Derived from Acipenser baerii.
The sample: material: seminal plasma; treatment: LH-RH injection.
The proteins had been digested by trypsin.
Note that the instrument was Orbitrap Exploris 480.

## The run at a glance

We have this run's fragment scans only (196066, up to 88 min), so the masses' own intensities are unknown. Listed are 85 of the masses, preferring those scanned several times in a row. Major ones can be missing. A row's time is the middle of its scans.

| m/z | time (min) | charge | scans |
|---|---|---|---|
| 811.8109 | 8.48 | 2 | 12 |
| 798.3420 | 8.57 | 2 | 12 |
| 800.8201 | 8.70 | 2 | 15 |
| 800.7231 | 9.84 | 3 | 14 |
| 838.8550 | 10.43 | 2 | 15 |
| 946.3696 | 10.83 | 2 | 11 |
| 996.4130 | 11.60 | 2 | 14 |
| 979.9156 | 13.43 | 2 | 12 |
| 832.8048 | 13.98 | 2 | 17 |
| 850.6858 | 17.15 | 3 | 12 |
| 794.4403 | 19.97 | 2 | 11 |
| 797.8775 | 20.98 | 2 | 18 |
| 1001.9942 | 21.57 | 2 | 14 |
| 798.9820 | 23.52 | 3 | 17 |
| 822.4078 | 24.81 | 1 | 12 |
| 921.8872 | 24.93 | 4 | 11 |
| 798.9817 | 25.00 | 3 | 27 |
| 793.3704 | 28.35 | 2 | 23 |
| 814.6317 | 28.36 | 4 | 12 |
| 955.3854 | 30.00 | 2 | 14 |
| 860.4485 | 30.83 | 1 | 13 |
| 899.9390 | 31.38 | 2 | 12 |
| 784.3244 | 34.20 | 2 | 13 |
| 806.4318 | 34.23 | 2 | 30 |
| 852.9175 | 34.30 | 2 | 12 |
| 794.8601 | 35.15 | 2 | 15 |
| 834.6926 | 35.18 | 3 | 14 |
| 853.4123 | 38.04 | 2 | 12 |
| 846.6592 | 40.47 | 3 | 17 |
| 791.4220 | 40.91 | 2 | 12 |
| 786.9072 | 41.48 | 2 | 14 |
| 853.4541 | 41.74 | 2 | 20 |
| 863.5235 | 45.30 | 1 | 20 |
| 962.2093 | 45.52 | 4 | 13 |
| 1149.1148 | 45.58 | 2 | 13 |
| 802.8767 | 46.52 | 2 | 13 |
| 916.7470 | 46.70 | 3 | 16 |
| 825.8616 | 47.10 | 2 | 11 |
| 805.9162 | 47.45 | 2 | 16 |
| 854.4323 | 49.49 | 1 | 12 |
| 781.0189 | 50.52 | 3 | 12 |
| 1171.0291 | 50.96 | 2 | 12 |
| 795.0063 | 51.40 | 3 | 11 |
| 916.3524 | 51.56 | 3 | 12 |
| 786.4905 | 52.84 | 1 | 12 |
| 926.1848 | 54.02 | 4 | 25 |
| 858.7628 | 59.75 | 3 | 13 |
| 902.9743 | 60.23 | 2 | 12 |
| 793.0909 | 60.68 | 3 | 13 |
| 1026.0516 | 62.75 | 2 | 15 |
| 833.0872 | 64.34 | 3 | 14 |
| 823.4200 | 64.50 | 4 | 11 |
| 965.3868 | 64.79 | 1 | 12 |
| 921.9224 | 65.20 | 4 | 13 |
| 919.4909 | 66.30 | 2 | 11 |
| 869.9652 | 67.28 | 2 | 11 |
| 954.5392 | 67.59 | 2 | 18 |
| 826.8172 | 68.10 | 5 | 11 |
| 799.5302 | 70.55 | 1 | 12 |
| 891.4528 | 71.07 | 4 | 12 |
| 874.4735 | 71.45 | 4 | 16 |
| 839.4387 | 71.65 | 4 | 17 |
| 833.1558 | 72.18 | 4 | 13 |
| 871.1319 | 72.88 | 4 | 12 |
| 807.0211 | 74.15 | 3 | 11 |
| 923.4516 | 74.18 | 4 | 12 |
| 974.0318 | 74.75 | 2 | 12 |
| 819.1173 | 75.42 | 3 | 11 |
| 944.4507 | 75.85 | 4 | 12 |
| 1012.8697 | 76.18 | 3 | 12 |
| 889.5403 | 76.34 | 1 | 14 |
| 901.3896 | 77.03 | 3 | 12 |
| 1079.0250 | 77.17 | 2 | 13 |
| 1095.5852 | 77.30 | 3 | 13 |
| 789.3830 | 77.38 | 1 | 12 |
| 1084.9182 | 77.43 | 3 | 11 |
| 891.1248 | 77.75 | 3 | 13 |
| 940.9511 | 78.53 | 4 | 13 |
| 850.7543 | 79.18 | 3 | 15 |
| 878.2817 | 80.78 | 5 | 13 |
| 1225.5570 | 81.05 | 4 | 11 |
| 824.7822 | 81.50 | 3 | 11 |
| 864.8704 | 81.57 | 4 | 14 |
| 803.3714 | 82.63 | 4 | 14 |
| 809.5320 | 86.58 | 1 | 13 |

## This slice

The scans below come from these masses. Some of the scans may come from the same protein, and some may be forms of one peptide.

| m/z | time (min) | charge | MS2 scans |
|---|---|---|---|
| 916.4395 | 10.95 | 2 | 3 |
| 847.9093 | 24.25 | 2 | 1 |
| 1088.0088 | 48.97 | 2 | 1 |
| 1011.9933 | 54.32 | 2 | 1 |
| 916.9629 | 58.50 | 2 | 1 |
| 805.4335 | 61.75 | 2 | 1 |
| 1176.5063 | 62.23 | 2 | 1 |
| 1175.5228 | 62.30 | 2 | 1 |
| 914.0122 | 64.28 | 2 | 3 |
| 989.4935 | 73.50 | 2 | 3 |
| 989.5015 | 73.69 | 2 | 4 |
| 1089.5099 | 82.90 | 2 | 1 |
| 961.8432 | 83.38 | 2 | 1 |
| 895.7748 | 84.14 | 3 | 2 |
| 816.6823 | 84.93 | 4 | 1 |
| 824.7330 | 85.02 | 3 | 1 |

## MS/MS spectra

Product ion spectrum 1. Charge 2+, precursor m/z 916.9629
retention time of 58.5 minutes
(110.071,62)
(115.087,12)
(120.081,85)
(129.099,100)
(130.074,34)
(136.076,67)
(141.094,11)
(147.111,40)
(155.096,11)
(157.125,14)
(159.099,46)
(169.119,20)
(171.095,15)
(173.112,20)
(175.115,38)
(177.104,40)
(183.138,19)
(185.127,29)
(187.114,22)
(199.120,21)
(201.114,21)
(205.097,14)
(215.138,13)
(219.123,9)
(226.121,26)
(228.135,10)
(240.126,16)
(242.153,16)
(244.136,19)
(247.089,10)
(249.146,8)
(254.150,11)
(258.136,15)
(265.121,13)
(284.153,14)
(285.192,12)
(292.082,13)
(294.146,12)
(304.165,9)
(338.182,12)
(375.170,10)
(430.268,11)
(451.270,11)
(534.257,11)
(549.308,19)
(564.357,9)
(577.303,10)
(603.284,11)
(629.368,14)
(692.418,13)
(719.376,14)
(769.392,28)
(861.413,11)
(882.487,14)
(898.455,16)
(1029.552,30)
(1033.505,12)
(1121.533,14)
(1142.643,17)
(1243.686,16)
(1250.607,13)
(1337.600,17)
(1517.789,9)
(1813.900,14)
Proposed sequence: INSM[Oxidation]QTIFLGYGPTFK
Confidence in the match: 99%
Other candidates: none
From: Autotaxin (EOD39_5429, A0A444UE58, Acipenser ruthenus)
Explained peaks:
120.081  immonium F
136.076  immonium Y
147.111  y1+
228.135  b2+
375.170  int GYGP
549.308  y5+
769.392  y7+
882.487  y8+
1029.552  y9+
1142.643  y10+
1243.686  y11+

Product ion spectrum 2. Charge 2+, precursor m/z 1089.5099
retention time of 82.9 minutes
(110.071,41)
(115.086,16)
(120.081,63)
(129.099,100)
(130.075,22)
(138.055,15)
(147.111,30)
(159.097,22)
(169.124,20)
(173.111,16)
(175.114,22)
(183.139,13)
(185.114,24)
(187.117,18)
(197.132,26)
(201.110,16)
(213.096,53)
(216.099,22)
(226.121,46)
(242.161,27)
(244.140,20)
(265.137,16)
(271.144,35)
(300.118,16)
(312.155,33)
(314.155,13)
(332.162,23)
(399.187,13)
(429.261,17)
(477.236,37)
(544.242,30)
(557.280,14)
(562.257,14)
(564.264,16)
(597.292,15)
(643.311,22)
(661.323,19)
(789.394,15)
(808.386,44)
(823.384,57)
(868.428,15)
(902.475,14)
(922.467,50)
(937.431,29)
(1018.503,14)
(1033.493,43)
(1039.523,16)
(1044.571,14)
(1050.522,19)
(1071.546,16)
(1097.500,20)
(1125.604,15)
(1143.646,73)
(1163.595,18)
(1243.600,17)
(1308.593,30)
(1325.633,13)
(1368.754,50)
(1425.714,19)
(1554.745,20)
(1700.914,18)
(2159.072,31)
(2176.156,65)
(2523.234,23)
Proposed sequence: SQM[Oxidation]LFEDFLLNPEGYTEK via the M+1 peak
Confidence in the match: 99%
Other candidates: none
From: Protein odr-4 homolog (EOD39_12234, A0A662YR49, Acipenser ruthenus)
Explained peaks:
120.081  immonium F
147.111  y1+
216.099  b2+
597.292  y5+
823.384  y7+
937.431  y8+
1033.493  y9-NH3+
1050.522  y9+
1163.595  y10+
1425.714  y12+
1554.745  y13+

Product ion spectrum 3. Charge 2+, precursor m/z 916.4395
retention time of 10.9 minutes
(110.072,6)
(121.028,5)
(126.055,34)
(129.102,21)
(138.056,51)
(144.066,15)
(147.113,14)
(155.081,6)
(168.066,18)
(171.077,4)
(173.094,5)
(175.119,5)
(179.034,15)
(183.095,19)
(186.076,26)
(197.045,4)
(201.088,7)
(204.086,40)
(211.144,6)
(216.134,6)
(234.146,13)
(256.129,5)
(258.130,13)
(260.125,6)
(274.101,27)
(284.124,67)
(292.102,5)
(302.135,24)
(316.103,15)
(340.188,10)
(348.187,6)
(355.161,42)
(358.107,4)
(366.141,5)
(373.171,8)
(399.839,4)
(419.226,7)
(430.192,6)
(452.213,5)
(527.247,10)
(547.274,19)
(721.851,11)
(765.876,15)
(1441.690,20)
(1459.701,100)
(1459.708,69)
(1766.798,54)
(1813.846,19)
Proposed sequence: [Acetyl]-SATAPLENKENSEANSK
Confidence in the match: 90%
Other candidates: none
From: BBSome complex member BBS1 (AOXY_G33303, A0AAD8CGD9, Acipenser oxyrinchus)
Explained peaks:
129.102  y1-H2O+
147.113  y1+
173.094  a2+
201.088  b2+
216.134  y2-H2O+
234.146  y2+
284.124  b3-H2O+
302.135  b3+
340.188  int PLE
348.187  y3+
355.161  b4-H2O+
373.171  b4+
419.226  y4+
452.213  b5-H2O+
765.876  y14++
1441.690  y13-H2O+
1459.701  y13+

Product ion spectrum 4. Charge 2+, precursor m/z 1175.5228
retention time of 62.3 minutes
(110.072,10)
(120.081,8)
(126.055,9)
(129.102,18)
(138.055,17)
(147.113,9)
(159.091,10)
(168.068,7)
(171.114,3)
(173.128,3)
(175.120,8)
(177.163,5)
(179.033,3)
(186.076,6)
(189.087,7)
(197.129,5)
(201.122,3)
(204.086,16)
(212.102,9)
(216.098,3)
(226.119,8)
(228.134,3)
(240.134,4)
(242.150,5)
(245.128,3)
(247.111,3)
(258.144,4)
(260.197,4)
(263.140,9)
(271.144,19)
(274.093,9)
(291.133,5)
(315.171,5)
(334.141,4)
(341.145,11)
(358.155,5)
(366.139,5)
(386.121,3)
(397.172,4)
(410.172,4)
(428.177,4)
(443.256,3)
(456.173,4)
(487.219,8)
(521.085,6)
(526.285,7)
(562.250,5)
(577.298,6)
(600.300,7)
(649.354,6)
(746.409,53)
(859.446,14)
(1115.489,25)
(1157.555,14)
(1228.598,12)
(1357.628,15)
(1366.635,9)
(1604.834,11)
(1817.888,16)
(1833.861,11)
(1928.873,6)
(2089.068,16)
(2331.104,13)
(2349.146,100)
Proposed sequence: STYDPNESVELGC[Methylthio]YPPYELK
Confidence in the match: 90%
Other candidates: none
From: Complement factor H isoform X4 (CFH, A0AAD8D7Z5, Acipenser oxyrinchus)
Explained peaks:
129.102  y1-H2O+
147.113  y1+
189.087  b2+
260.197  y2+
334.141  b3-H2O+
341.145  int PNE
428.177  int PNES
456.173  int DPNE
487.219  int PPYE
600.300  int PPYEL
649.354  y5+
746.409  y6+
1115.489  y9+
1357.628  y11+

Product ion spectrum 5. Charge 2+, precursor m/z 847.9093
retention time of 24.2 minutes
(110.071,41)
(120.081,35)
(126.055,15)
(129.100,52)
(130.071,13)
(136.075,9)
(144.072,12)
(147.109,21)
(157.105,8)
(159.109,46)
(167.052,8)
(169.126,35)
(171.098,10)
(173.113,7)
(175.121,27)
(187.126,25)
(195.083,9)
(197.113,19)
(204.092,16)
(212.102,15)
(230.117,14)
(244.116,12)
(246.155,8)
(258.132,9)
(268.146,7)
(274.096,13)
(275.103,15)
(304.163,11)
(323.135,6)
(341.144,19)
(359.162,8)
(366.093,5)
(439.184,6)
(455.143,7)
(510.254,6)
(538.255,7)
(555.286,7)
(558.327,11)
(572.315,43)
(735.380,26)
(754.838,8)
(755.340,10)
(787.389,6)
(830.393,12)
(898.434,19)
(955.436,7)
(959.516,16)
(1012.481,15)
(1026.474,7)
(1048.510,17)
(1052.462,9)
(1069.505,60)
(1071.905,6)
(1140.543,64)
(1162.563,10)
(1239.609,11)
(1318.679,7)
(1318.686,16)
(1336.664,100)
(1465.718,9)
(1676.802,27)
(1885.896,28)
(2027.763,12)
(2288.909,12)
Proposed sequence: QTEPVAGNYYPVNSR
Confidence in the match: 99%
Other candidates: none
From: Alpha-mannosidase (MAN2B1, A0AAD8CP13, Acipenser oxyrinchus)
Explained peaks:
136.075  immonium Y
175.121  y1+
212.102  b2-H2O+
230.117  b2+
341.144  b3-H2O+
359.162  b3+
439.184  b4-NH3+
538.255  b5-NH3+
555.286  b5+
572.315  y5+
735.380  y6+
898.434  y7+
1012.481  y8+
1052.462  y9-NH3+
1069.505  y9+
1140.543  y10+
1239.609  y11+
1318.679  y12-H2O+
1336.664  y12+
1465.718  y13+

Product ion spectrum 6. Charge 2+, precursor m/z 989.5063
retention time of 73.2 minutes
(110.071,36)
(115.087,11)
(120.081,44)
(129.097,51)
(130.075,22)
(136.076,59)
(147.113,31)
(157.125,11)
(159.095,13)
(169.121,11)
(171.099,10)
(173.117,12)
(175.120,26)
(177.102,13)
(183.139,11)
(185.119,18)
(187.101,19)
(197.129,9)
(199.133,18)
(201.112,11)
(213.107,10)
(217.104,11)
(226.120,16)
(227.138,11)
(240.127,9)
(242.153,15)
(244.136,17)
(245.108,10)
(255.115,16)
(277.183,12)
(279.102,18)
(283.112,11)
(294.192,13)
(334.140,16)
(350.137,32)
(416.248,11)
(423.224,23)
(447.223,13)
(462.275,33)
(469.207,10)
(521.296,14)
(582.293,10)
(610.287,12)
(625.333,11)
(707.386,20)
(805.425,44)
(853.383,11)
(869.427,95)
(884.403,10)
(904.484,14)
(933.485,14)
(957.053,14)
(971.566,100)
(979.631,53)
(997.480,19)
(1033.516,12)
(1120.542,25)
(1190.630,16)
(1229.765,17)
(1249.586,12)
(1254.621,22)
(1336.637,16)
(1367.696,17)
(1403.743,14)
Proposed sequence: YDAFLITNAVPM[Oxidation]YPAFK via the M+1 peak
Confidence in the match: 90%
Other candidates: YDAFLITNAVP[Oxidation]MYPAFK via the M+1 peak (confidence 5%)
Positional isomers that this scan does not fully resolve.
From: Autotaxin (EOD39_5429, A0A444UE58, Acipenser ruthenus)
Explained peaks for the leading candidate:
120.081  immonium F
136.076  immonium Y
147.113  y1+
279.102  b2+
334.140  int DAF
350.137  b3+
447.223  int DAFL
462.275  y4+
582.293  a5+
610.287  b5+
625.333  y5+
805.425  y14-H2O++
869.427  y7+
1190.630  y11-CH4SO+
1254.621  y11+
1367.696  y12+

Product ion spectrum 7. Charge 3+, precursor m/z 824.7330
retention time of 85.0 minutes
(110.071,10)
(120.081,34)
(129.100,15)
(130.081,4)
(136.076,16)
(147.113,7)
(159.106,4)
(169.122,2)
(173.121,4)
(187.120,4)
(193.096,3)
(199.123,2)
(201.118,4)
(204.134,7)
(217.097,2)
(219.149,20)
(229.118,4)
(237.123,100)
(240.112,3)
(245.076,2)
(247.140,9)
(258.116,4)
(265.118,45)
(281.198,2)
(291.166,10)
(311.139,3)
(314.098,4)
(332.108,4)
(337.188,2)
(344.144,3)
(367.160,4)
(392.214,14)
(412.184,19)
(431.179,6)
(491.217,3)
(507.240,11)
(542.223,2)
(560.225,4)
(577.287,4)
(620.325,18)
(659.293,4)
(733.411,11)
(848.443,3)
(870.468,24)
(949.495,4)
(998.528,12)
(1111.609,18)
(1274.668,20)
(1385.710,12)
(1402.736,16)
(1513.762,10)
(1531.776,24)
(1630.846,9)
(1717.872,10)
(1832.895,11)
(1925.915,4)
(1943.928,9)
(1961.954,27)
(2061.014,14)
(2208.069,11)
Proposed sequence: TYFVEDSVEQYLQHILDTSGK
Confidence in the match: 99%
Other candidates: none
From: Protein odr-4 homolog (EOD39_12234, A0A662YR49, Acipenser ruthenus)
Explained peaks:
110.071  immonium H
120.081  immonium F
136.076  immonium Y
147.113  y1+
204.134  y2+
229.118  int VE
237.123  a2+
245.076  int ED
265.118  b2+
291.166  y3+
311.139  int YF
314.098  int EDS-H2O
332.108  int EDS
344.144  int VED
392.214  y4+
412.184  b3+
431.179  int VEDS
491.217  int FVED
507.240  y5+
620.325  y6+
733.411  y7+
870.468  y8+
998.528  y9+
1111.609  y10+
1274.668  y11+
1385.710  y12-NH3+
1402.736  y12+
1513.762  y13-H2O+
1531.776  y13+
1630.846  y14+
1717.872  y15+
1832.895  y16+
1943.928  y17-H2O+
1961.954  y17+
2061.014  y18+
2208.069  y19+

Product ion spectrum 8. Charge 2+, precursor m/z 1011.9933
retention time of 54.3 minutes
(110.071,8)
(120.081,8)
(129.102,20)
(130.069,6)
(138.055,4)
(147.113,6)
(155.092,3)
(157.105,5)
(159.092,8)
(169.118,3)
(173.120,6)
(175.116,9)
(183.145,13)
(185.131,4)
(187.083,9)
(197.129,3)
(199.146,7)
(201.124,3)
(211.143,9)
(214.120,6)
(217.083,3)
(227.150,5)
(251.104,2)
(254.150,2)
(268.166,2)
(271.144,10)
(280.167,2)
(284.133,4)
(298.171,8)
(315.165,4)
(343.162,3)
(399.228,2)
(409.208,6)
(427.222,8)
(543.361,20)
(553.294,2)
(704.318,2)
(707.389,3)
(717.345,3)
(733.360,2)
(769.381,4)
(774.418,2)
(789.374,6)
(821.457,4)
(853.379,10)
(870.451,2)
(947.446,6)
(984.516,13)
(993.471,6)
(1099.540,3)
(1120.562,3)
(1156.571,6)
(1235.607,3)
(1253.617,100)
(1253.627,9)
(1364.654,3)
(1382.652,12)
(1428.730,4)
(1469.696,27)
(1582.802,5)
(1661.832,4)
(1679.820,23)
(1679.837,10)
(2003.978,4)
Proposed sequence: GVGEPLSEPGDYYDGLVVR via the M+1 peak
Confidence in the match: 99%
Other candidates: none
From: Alpha-mannosidase (MAN2B1, A0AAD8CP13, Acipenser oxyrinchus)
Explained peaks:
129.102  a2+
175.116  y1+
199.146  int VV
201.124  int LS
211.143  int PL
214.120  b3+
217.083  int SE
315.165  a4+
343.162  b4+
427.222  int EPLS
543.361  y5+
553.294  b6+
769.381  b8+
821.457  y7+
984.516  y8+
1099.540  y9+
1156.571  y10+
1235.607  y11-H2O+
1253.617  y11+
1364.654  y12-H2O+
1382.652  y12+
1469.696  y13+
1582.802  y14+
1661.832  y15-H2O+
1679.820  y15+

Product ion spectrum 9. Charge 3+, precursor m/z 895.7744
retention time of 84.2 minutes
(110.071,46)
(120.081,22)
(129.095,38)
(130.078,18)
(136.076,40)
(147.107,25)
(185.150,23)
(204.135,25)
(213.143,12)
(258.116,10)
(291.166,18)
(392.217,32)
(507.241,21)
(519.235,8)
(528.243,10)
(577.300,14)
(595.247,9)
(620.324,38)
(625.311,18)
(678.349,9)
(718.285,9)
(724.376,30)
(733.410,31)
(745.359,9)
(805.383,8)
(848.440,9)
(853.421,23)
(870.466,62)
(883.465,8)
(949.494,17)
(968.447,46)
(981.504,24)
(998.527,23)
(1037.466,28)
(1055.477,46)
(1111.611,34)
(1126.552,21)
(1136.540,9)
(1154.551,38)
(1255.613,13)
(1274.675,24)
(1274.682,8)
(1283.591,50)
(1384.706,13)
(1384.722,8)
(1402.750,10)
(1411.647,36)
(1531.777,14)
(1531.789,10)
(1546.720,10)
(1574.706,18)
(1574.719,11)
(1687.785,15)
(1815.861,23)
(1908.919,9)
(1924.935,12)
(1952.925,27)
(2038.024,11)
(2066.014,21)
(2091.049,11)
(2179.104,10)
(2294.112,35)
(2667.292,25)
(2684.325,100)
Compared with scan 7, this peptide measures about 213.12 Da heavier. Shared peaks include scan 7's y6+, y7+, y8+, y9+, y10+, y11+, y12+ and y13+. Shifted by that mass: scan 7's b3+ to 625.311 (b5+ here).
Proposed sequence: GRTYFVEDSVEQYLQHILDTSGK
Confidence in the match: 99%
Other candidates: none
From: Protein odr-4 homolog (EOD39_12234, A0A662YR49, Acipenser ruthenus)
Explained peaks:
110.071  immonium H
120.081  immonium F
136.076  immonium Y
204.135  y2+
291.166  y3+
392.217  y4+
507.241  y5+
519.235  b9-H2O++
528.243  b9++
620.324  y6+
625.311  b5+
724.376  b6+
733.410  y7+
853.421  b7+
870.466  y8+
968.447  b8+
981.504  y9-NH3+
998.527  y9+
1037.466  b9-H2O+
1055.477  b9+
1111.611  y10+
1126.552  a10+
1136.540  b10-H2O+
1154.551  b10+
1274.675  y11+
1283.591  b11+
1384.722  y12-H2O+
1402.750  y12+
1411.647  b12+
1531.777  y13+
1546.720  a13+
1574.706  b13+
1687.785  b14+
1815.861  b15+
1952.925  b16+
2066.014  b17+
2179.104  b18+
2294.112  b19+

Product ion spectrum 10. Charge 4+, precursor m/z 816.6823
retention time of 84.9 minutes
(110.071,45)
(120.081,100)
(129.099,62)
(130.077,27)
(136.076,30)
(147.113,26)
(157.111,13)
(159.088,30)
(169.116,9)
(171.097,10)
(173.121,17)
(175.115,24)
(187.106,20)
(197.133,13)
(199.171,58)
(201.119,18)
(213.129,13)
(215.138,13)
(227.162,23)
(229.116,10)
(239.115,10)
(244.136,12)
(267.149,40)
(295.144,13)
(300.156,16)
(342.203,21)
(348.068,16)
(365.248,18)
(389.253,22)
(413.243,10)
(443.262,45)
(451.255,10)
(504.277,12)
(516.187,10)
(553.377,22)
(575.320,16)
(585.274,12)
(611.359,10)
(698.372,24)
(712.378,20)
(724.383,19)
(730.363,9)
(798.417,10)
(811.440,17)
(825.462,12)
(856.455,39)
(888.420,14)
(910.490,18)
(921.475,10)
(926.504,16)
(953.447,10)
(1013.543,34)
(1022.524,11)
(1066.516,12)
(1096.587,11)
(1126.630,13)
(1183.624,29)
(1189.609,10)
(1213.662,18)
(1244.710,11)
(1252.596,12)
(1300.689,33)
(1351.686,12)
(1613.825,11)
Proposed sequence: IIDAITSAVNHIDDITGTLSSLSTLHAN[Deamidated]TLR
Confidence in the match: 90%
Other candidates: none
From: Alpha globin (A0A1B1CUR1, Acipenser ruthenus)
Explained peaks:
110.071  immonium H
157.111  y1-H2O+
300.156  int IDA
342.203  b3+
389.253  y3+
413.243  b4+
504.277  y4+
575.320  y5+
712.378  y6+
825.462  y7+
926.504  y8+
1013.543  y9+
1126.630  y10+
1213.662  y11+
1300.689  y12+

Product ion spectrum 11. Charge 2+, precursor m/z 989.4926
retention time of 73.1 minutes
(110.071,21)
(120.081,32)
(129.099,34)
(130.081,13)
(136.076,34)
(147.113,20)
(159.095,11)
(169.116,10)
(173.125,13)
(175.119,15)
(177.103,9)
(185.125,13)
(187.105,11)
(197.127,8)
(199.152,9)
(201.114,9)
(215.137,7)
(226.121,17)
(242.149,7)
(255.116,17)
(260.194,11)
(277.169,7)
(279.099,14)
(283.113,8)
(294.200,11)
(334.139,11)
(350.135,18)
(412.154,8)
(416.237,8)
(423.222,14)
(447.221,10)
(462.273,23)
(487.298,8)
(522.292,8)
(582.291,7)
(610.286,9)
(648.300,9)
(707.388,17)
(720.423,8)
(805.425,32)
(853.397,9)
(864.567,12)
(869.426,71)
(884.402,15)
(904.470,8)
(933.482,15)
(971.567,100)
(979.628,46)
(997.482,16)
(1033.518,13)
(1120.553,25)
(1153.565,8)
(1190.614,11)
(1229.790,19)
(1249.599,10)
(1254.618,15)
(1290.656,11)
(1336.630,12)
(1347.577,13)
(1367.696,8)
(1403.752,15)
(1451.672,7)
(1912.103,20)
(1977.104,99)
Proposed sequence: YDAFLITNAVPM[Oxidation]YPAFK via the M+1 peak
Confidence in the match: 90%
Other candidates: YDAFLITNAVP[Oxidation]MYPAFK via the M+1 peak (confidence 5%)
Positional isomers that this scan does not fully resolve.
From: Autotaxin (EOD39_5429, A0A444UE58, Acipenser ruthenus)
Explained peaks for the leading candidate:
120.081  immonium F
136.076  immonium Y
147.113  y1+
279.099  b2+
334.139  int DAF
350.135  b3+
447.221  int DAFL
462.273  y4+
582.291  a5+
610.286  b5+
805.425  y14-H2O++
869.426  y7+
1153.565  y10+
1190.614  y11-CH4SO+
1254.618  y11+
1367.696  y12+

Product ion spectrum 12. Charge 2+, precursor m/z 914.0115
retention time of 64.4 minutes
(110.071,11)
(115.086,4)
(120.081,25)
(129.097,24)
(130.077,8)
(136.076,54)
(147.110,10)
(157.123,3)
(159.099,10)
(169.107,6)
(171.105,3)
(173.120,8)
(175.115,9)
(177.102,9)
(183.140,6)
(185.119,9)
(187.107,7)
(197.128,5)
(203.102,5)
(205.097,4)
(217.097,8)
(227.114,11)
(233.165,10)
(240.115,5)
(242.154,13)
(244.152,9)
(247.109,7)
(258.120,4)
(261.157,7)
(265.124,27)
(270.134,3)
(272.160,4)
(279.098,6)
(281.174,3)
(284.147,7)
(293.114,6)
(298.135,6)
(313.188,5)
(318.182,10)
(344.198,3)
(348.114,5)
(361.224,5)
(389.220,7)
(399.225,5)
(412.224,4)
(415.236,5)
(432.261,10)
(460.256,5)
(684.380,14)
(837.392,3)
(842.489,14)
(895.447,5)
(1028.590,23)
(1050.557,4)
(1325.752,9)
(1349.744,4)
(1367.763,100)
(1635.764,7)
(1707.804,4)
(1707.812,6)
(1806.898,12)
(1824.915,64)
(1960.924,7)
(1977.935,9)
Proposed sequence: FLGAAPELSVQAQNILR
Confidence in the match: 80%
Other candidates: none
From: Protein odr-4 homolog (EOD39_12234, A0A662YR49, Acipenser ruthenus), if the peptide is right
Explained peaks:
120.081  immonium F
233.165  a2+
261.157  b2+
313.188  int LGAA
318.182  b3+
361.224  a4+
389.220  b4+
432.261  a5+
460.256  b5+
684.380  y12++
842.489  y7+
1028.590  y9+
1349.744  y12-H2O+
1367.763  y12+

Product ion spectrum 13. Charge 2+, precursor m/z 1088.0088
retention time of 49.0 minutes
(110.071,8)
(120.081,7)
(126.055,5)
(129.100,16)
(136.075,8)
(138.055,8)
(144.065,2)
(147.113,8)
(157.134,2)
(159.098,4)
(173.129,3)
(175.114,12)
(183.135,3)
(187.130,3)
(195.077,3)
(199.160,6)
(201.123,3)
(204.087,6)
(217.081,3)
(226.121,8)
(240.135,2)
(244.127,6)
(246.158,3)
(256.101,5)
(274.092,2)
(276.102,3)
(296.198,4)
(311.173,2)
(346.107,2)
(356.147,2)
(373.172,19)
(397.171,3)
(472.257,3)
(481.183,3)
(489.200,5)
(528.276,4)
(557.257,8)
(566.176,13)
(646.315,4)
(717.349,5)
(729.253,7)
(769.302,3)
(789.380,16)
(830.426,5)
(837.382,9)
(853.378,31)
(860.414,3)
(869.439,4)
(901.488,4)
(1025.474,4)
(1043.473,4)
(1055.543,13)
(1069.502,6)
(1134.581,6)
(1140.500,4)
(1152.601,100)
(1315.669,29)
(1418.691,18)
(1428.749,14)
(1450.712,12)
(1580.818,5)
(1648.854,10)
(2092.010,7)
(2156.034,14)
Proposed sequence: Q[Deamidated]M[Oxidation]SYGYLYPPQLASSPEAR
Confidence in the match: 60%
Other candidates: QM[Oxidation]SYGYLYPPQLASSPEAR via the M+1 peak (confidence 30%)
A deamidated peptide is hard to tell from a heavier isotope of the unmodified one.
From: Autotaxin (EOD39_5429, A0A444UE58, Acipenser ruthenus)
Explained peaks for the leading candidate:
136.075  immonium Y
246.158  y2+
346.107  b3-H2O+
472.257  y4+
528.276  y10++
646.315  y6+
717.349  y7+
729.253  b6-H2O+
830.426  y8+
1055.543  y10+
1134.581  y11-H2O+
1152.601  y11+
1315.669  y12+
1428.749  y13+
1648.854  y15+

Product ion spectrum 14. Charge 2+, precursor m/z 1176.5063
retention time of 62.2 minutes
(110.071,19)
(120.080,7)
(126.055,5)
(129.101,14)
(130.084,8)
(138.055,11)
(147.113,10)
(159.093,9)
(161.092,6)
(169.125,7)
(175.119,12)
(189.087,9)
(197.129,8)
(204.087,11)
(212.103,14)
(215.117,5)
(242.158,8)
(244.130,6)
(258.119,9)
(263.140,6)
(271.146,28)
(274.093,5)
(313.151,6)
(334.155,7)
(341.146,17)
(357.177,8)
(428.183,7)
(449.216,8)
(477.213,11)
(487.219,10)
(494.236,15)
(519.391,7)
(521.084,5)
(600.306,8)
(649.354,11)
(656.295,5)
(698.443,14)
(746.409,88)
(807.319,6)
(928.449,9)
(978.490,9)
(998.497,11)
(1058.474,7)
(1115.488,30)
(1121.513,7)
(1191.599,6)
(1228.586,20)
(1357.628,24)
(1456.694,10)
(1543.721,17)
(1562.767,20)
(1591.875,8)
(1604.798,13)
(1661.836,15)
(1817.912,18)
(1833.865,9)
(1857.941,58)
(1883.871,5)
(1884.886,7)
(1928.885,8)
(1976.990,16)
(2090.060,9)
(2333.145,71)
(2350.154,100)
Proposed sequence: STYDPNESVELGC[Methylthio]YPPYELK via the M+2 peak
Confidence in the match: 85%
Other candidates: none
From: Complement factor H isoform X4 (CFH, A0AAD8D7Z5, Acipenser oxyrinchus)
Explained peaks:
129.101  y1-H2O+
130.084  y1-NH3+
147.113  y1+
161.092  a2+
189.087  b2+
341.146  int PNE
487.219  int PPYE
600.306  int PPYEL
649.354  y5+
656.295  int PNESVE
746.409  y6+
807.319  b7+
1058.474  y8+
1115.488  y9+
1228.586  y10+
1357.628  y11+
1456.694  y12+
1543.721  y13+
1883.871  y16+
1884.886  y16+ isotope

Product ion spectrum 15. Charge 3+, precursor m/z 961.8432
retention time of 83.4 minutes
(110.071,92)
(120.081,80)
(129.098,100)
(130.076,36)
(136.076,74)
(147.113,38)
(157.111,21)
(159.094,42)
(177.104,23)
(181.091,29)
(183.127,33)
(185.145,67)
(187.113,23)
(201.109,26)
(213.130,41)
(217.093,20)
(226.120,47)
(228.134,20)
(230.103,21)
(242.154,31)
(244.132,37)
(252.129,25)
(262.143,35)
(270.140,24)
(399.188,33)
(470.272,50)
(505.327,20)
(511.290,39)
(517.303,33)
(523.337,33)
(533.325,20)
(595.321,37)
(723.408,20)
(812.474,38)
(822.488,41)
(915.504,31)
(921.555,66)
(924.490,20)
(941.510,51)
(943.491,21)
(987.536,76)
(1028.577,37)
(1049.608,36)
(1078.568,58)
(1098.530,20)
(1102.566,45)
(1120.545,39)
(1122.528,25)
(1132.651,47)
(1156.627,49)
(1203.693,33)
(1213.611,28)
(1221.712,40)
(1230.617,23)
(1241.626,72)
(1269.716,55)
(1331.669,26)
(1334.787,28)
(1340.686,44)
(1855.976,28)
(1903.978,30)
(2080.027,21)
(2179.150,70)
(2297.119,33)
Proposed sequence: RPLIDQVVQTALSETQ[Deamidated]DPEEVSVTVK via the M+1 peak
Confidence in the match: 85%
Other candidates: none
From: Clathrin heavy chain (EOD39_14049, A0A662YM03, Acipenser ruthenus)
Explained peaks:
147.113  y1+
533.325  y5+
723.408  b6+
822.488  b7+
921.555  b8+
987.536  y9+
1049.608  b9+
1102.566  y10+
1132.651  b10-H2O+
1203.693  b11-H2O+
1213.611  y11-H2O+
1221.712  b11+
1334.787  b12+

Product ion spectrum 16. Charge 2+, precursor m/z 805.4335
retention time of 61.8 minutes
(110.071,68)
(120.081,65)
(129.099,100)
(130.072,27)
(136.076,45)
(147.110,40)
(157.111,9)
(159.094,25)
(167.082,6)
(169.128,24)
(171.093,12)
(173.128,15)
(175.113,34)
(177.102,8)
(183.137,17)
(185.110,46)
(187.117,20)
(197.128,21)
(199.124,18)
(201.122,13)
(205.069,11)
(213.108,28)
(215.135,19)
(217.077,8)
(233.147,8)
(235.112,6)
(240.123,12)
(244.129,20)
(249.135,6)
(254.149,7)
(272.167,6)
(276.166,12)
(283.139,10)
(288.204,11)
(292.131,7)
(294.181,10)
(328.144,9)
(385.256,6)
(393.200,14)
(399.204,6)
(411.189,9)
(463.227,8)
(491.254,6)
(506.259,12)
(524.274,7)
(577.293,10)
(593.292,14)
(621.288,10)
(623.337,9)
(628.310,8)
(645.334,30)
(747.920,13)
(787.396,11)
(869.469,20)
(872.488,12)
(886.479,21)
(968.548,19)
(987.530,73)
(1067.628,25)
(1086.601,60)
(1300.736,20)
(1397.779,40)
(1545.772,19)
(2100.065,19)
Proposed sequence: DPPTLVTLQPMEIR
Confidence in the match: 99%
Other candidates: none
From: Alpha-mannosidase (MAN2B1, A0AAD8CP13, Acipenser oxyrinchus)
Explained peaks:
288.204  y2+
292.131  b3-H2O+
411.189  b4+
506.259  b5-H2O+
524.274  b5+
623.337  b6+
628.310  y5-NH3+
645.334  y5+
747.920  y13++
869.469  y7-NH3+
886.479  y7+
987.530  y8+
1086.601  y9+
1300.736  y11+
1397.779  y12+

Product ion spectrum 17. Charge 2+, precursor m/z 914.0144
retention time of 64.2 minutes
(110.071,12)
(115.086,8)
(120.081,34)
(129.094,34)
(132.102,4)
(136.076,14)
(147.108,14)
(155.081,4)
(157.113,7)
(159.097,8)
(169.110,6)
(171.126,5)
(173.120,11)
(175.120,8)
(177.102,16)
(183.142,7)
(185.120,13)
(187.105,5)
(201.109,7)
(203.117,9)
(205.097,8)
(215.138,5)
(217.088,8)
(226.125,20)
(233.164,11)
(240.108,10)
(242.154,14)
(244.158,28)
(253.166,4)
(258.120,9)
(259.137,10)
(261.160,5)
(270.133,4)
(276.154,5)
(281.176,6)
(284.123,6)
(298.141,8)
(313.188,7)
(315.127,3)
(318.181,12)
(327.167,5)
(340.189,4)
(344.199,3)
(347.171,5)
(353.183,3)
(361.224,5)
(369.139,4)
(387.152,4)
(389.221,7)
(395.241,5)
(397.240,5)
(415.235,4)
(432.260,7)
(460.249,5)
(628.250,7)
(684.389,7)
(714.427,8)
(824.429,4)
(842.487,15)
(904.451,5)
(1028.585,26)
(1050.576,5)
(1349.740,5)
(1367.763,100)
Proposed sequence: FLGAAPELSVQAQNILR
Confidence in the match: 99%
Other candidates: none
From: Protein odr-4 homolog (EOD39_12234, A0A662YR49, Acipenser ruthenus)
Explained peaks:
120.081  immonium F
175.120  y1+
233.164  a2+
261.160  b2+
298.141  int APE
313.188  int LGAA
318.181  b3+
340.189  int PEL
361.224  a4+
389.221  b4+
684.389  y12++
714.427  y6+
842.487  y7+
1028.585  y9+
1349.740  y12-H2O+
1367.763  y12+

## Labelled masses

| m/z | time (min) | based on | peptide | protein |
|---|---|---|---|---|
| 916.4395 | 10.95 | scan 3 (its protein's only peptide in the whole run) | [Acetyl]-SATAPLENKENSEANSK | BBSome complex member BBS1 (A0AAD8CGD9) (rests on one peptide) |
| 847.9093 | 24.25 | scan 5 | QTEPVAGNYYPVNSR | MAN2B1 |
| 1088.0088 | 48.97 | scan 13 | Q[Deamidated]M[Oxidation]SYGYLYPPQLASSPEAR (uncertain) | Autotaxin (A0A444UE58) |
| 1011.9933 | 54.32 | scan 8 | GVGEPLSEPGDYYDGLVVR via the M+1 peak | MAN2B1 |
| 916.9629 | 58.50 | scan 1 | INSM[Oxidation]QTIFLGYGPTFK | Autotaxin (A0A444UE58) |
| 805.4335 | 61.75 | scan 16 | DPPTLVTLQPMEIR | MAN2B1 |
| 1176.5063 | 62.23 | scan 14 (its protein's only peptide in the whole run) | STYDPNESVELGC[Methylthio]YPPYELK via the M+2 peak | CFH (rests on one peptide) |
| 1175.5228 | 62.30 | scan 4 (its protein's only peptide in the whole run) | STYDPNESVELGC[Methylthio]YPPYELK | CFH (rests on one peptide) |
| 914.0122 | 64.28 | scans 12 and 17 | FLGAAPELSVQAQNILR | Protein odr-4 homolog (A0A662YR49) |
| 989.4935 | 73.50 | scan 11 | YDAFLITNAVPM[Oxidation]YPAFK via the M+1 peak (site uncertain) | Autotaxin (A0A444UE58) |
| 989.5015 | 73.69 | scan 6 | YDAFLITNAVPM[Oxidation]YPAFK via the M+1 peak (site uncertain) | Autotaxin (A0A444UE58) |
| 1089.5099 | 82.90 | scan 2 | SQM[Oxidation]LFEDFLLNPEGYTEK via the M+1 peak | Protein odr-4 homolog (A0A662YR49) |
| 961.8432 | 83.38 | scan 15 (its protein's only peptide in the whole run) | RPLIDQVVQTALSETQ[Deamidated]DPEEVSVTVK via the M+1 peak | Clathrin heavy chain (A0A662YM03) (rests on one peptide) |
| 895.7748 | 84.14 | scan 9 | GRTYFVEDSVEQYLQHILDTSGK | Protein odr-4 homolog (A0A662YR49) |
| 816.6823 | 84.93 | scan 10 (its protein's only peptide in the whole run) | IIDAITSAVNHIDDITGTLSSLSTLHAN[Deamidated]TLR | Alpha globin (A0A1B1CUR1) (rests on one peptide) |
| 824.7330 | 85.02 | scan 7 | TYFVEDSVEQYLQHILDTSGK | Protein odr-4 homolog (A0A662YR49) |

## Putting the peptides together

- Scans 1, 6, 11 and 13: 3 peptides of Autotaxin (EOD39_5429, A0A444UE58, Acipenser ruthenus). These scans cover residues 1264-1279 and 1469-1504 of its 1656 residues.
- Scans 2, 7, 9 and 17: 4 peptides of Protein odr-4 homolog (EOD39_12234, A0A662YR49, Acipenser ruthenus). These scans cover residues 2-24, 84-100 and 147-164 of its 292 residues. Scan 12 may belong here too.
- Scans 5, 8 and 16: 3 peptides of Alpha-mannosidase (MAN2B1, A0AAD8CP13, Acipenser oxyrinchus). These scans cover residues 752-766, 809-827 and 965-978 of its 987 residues.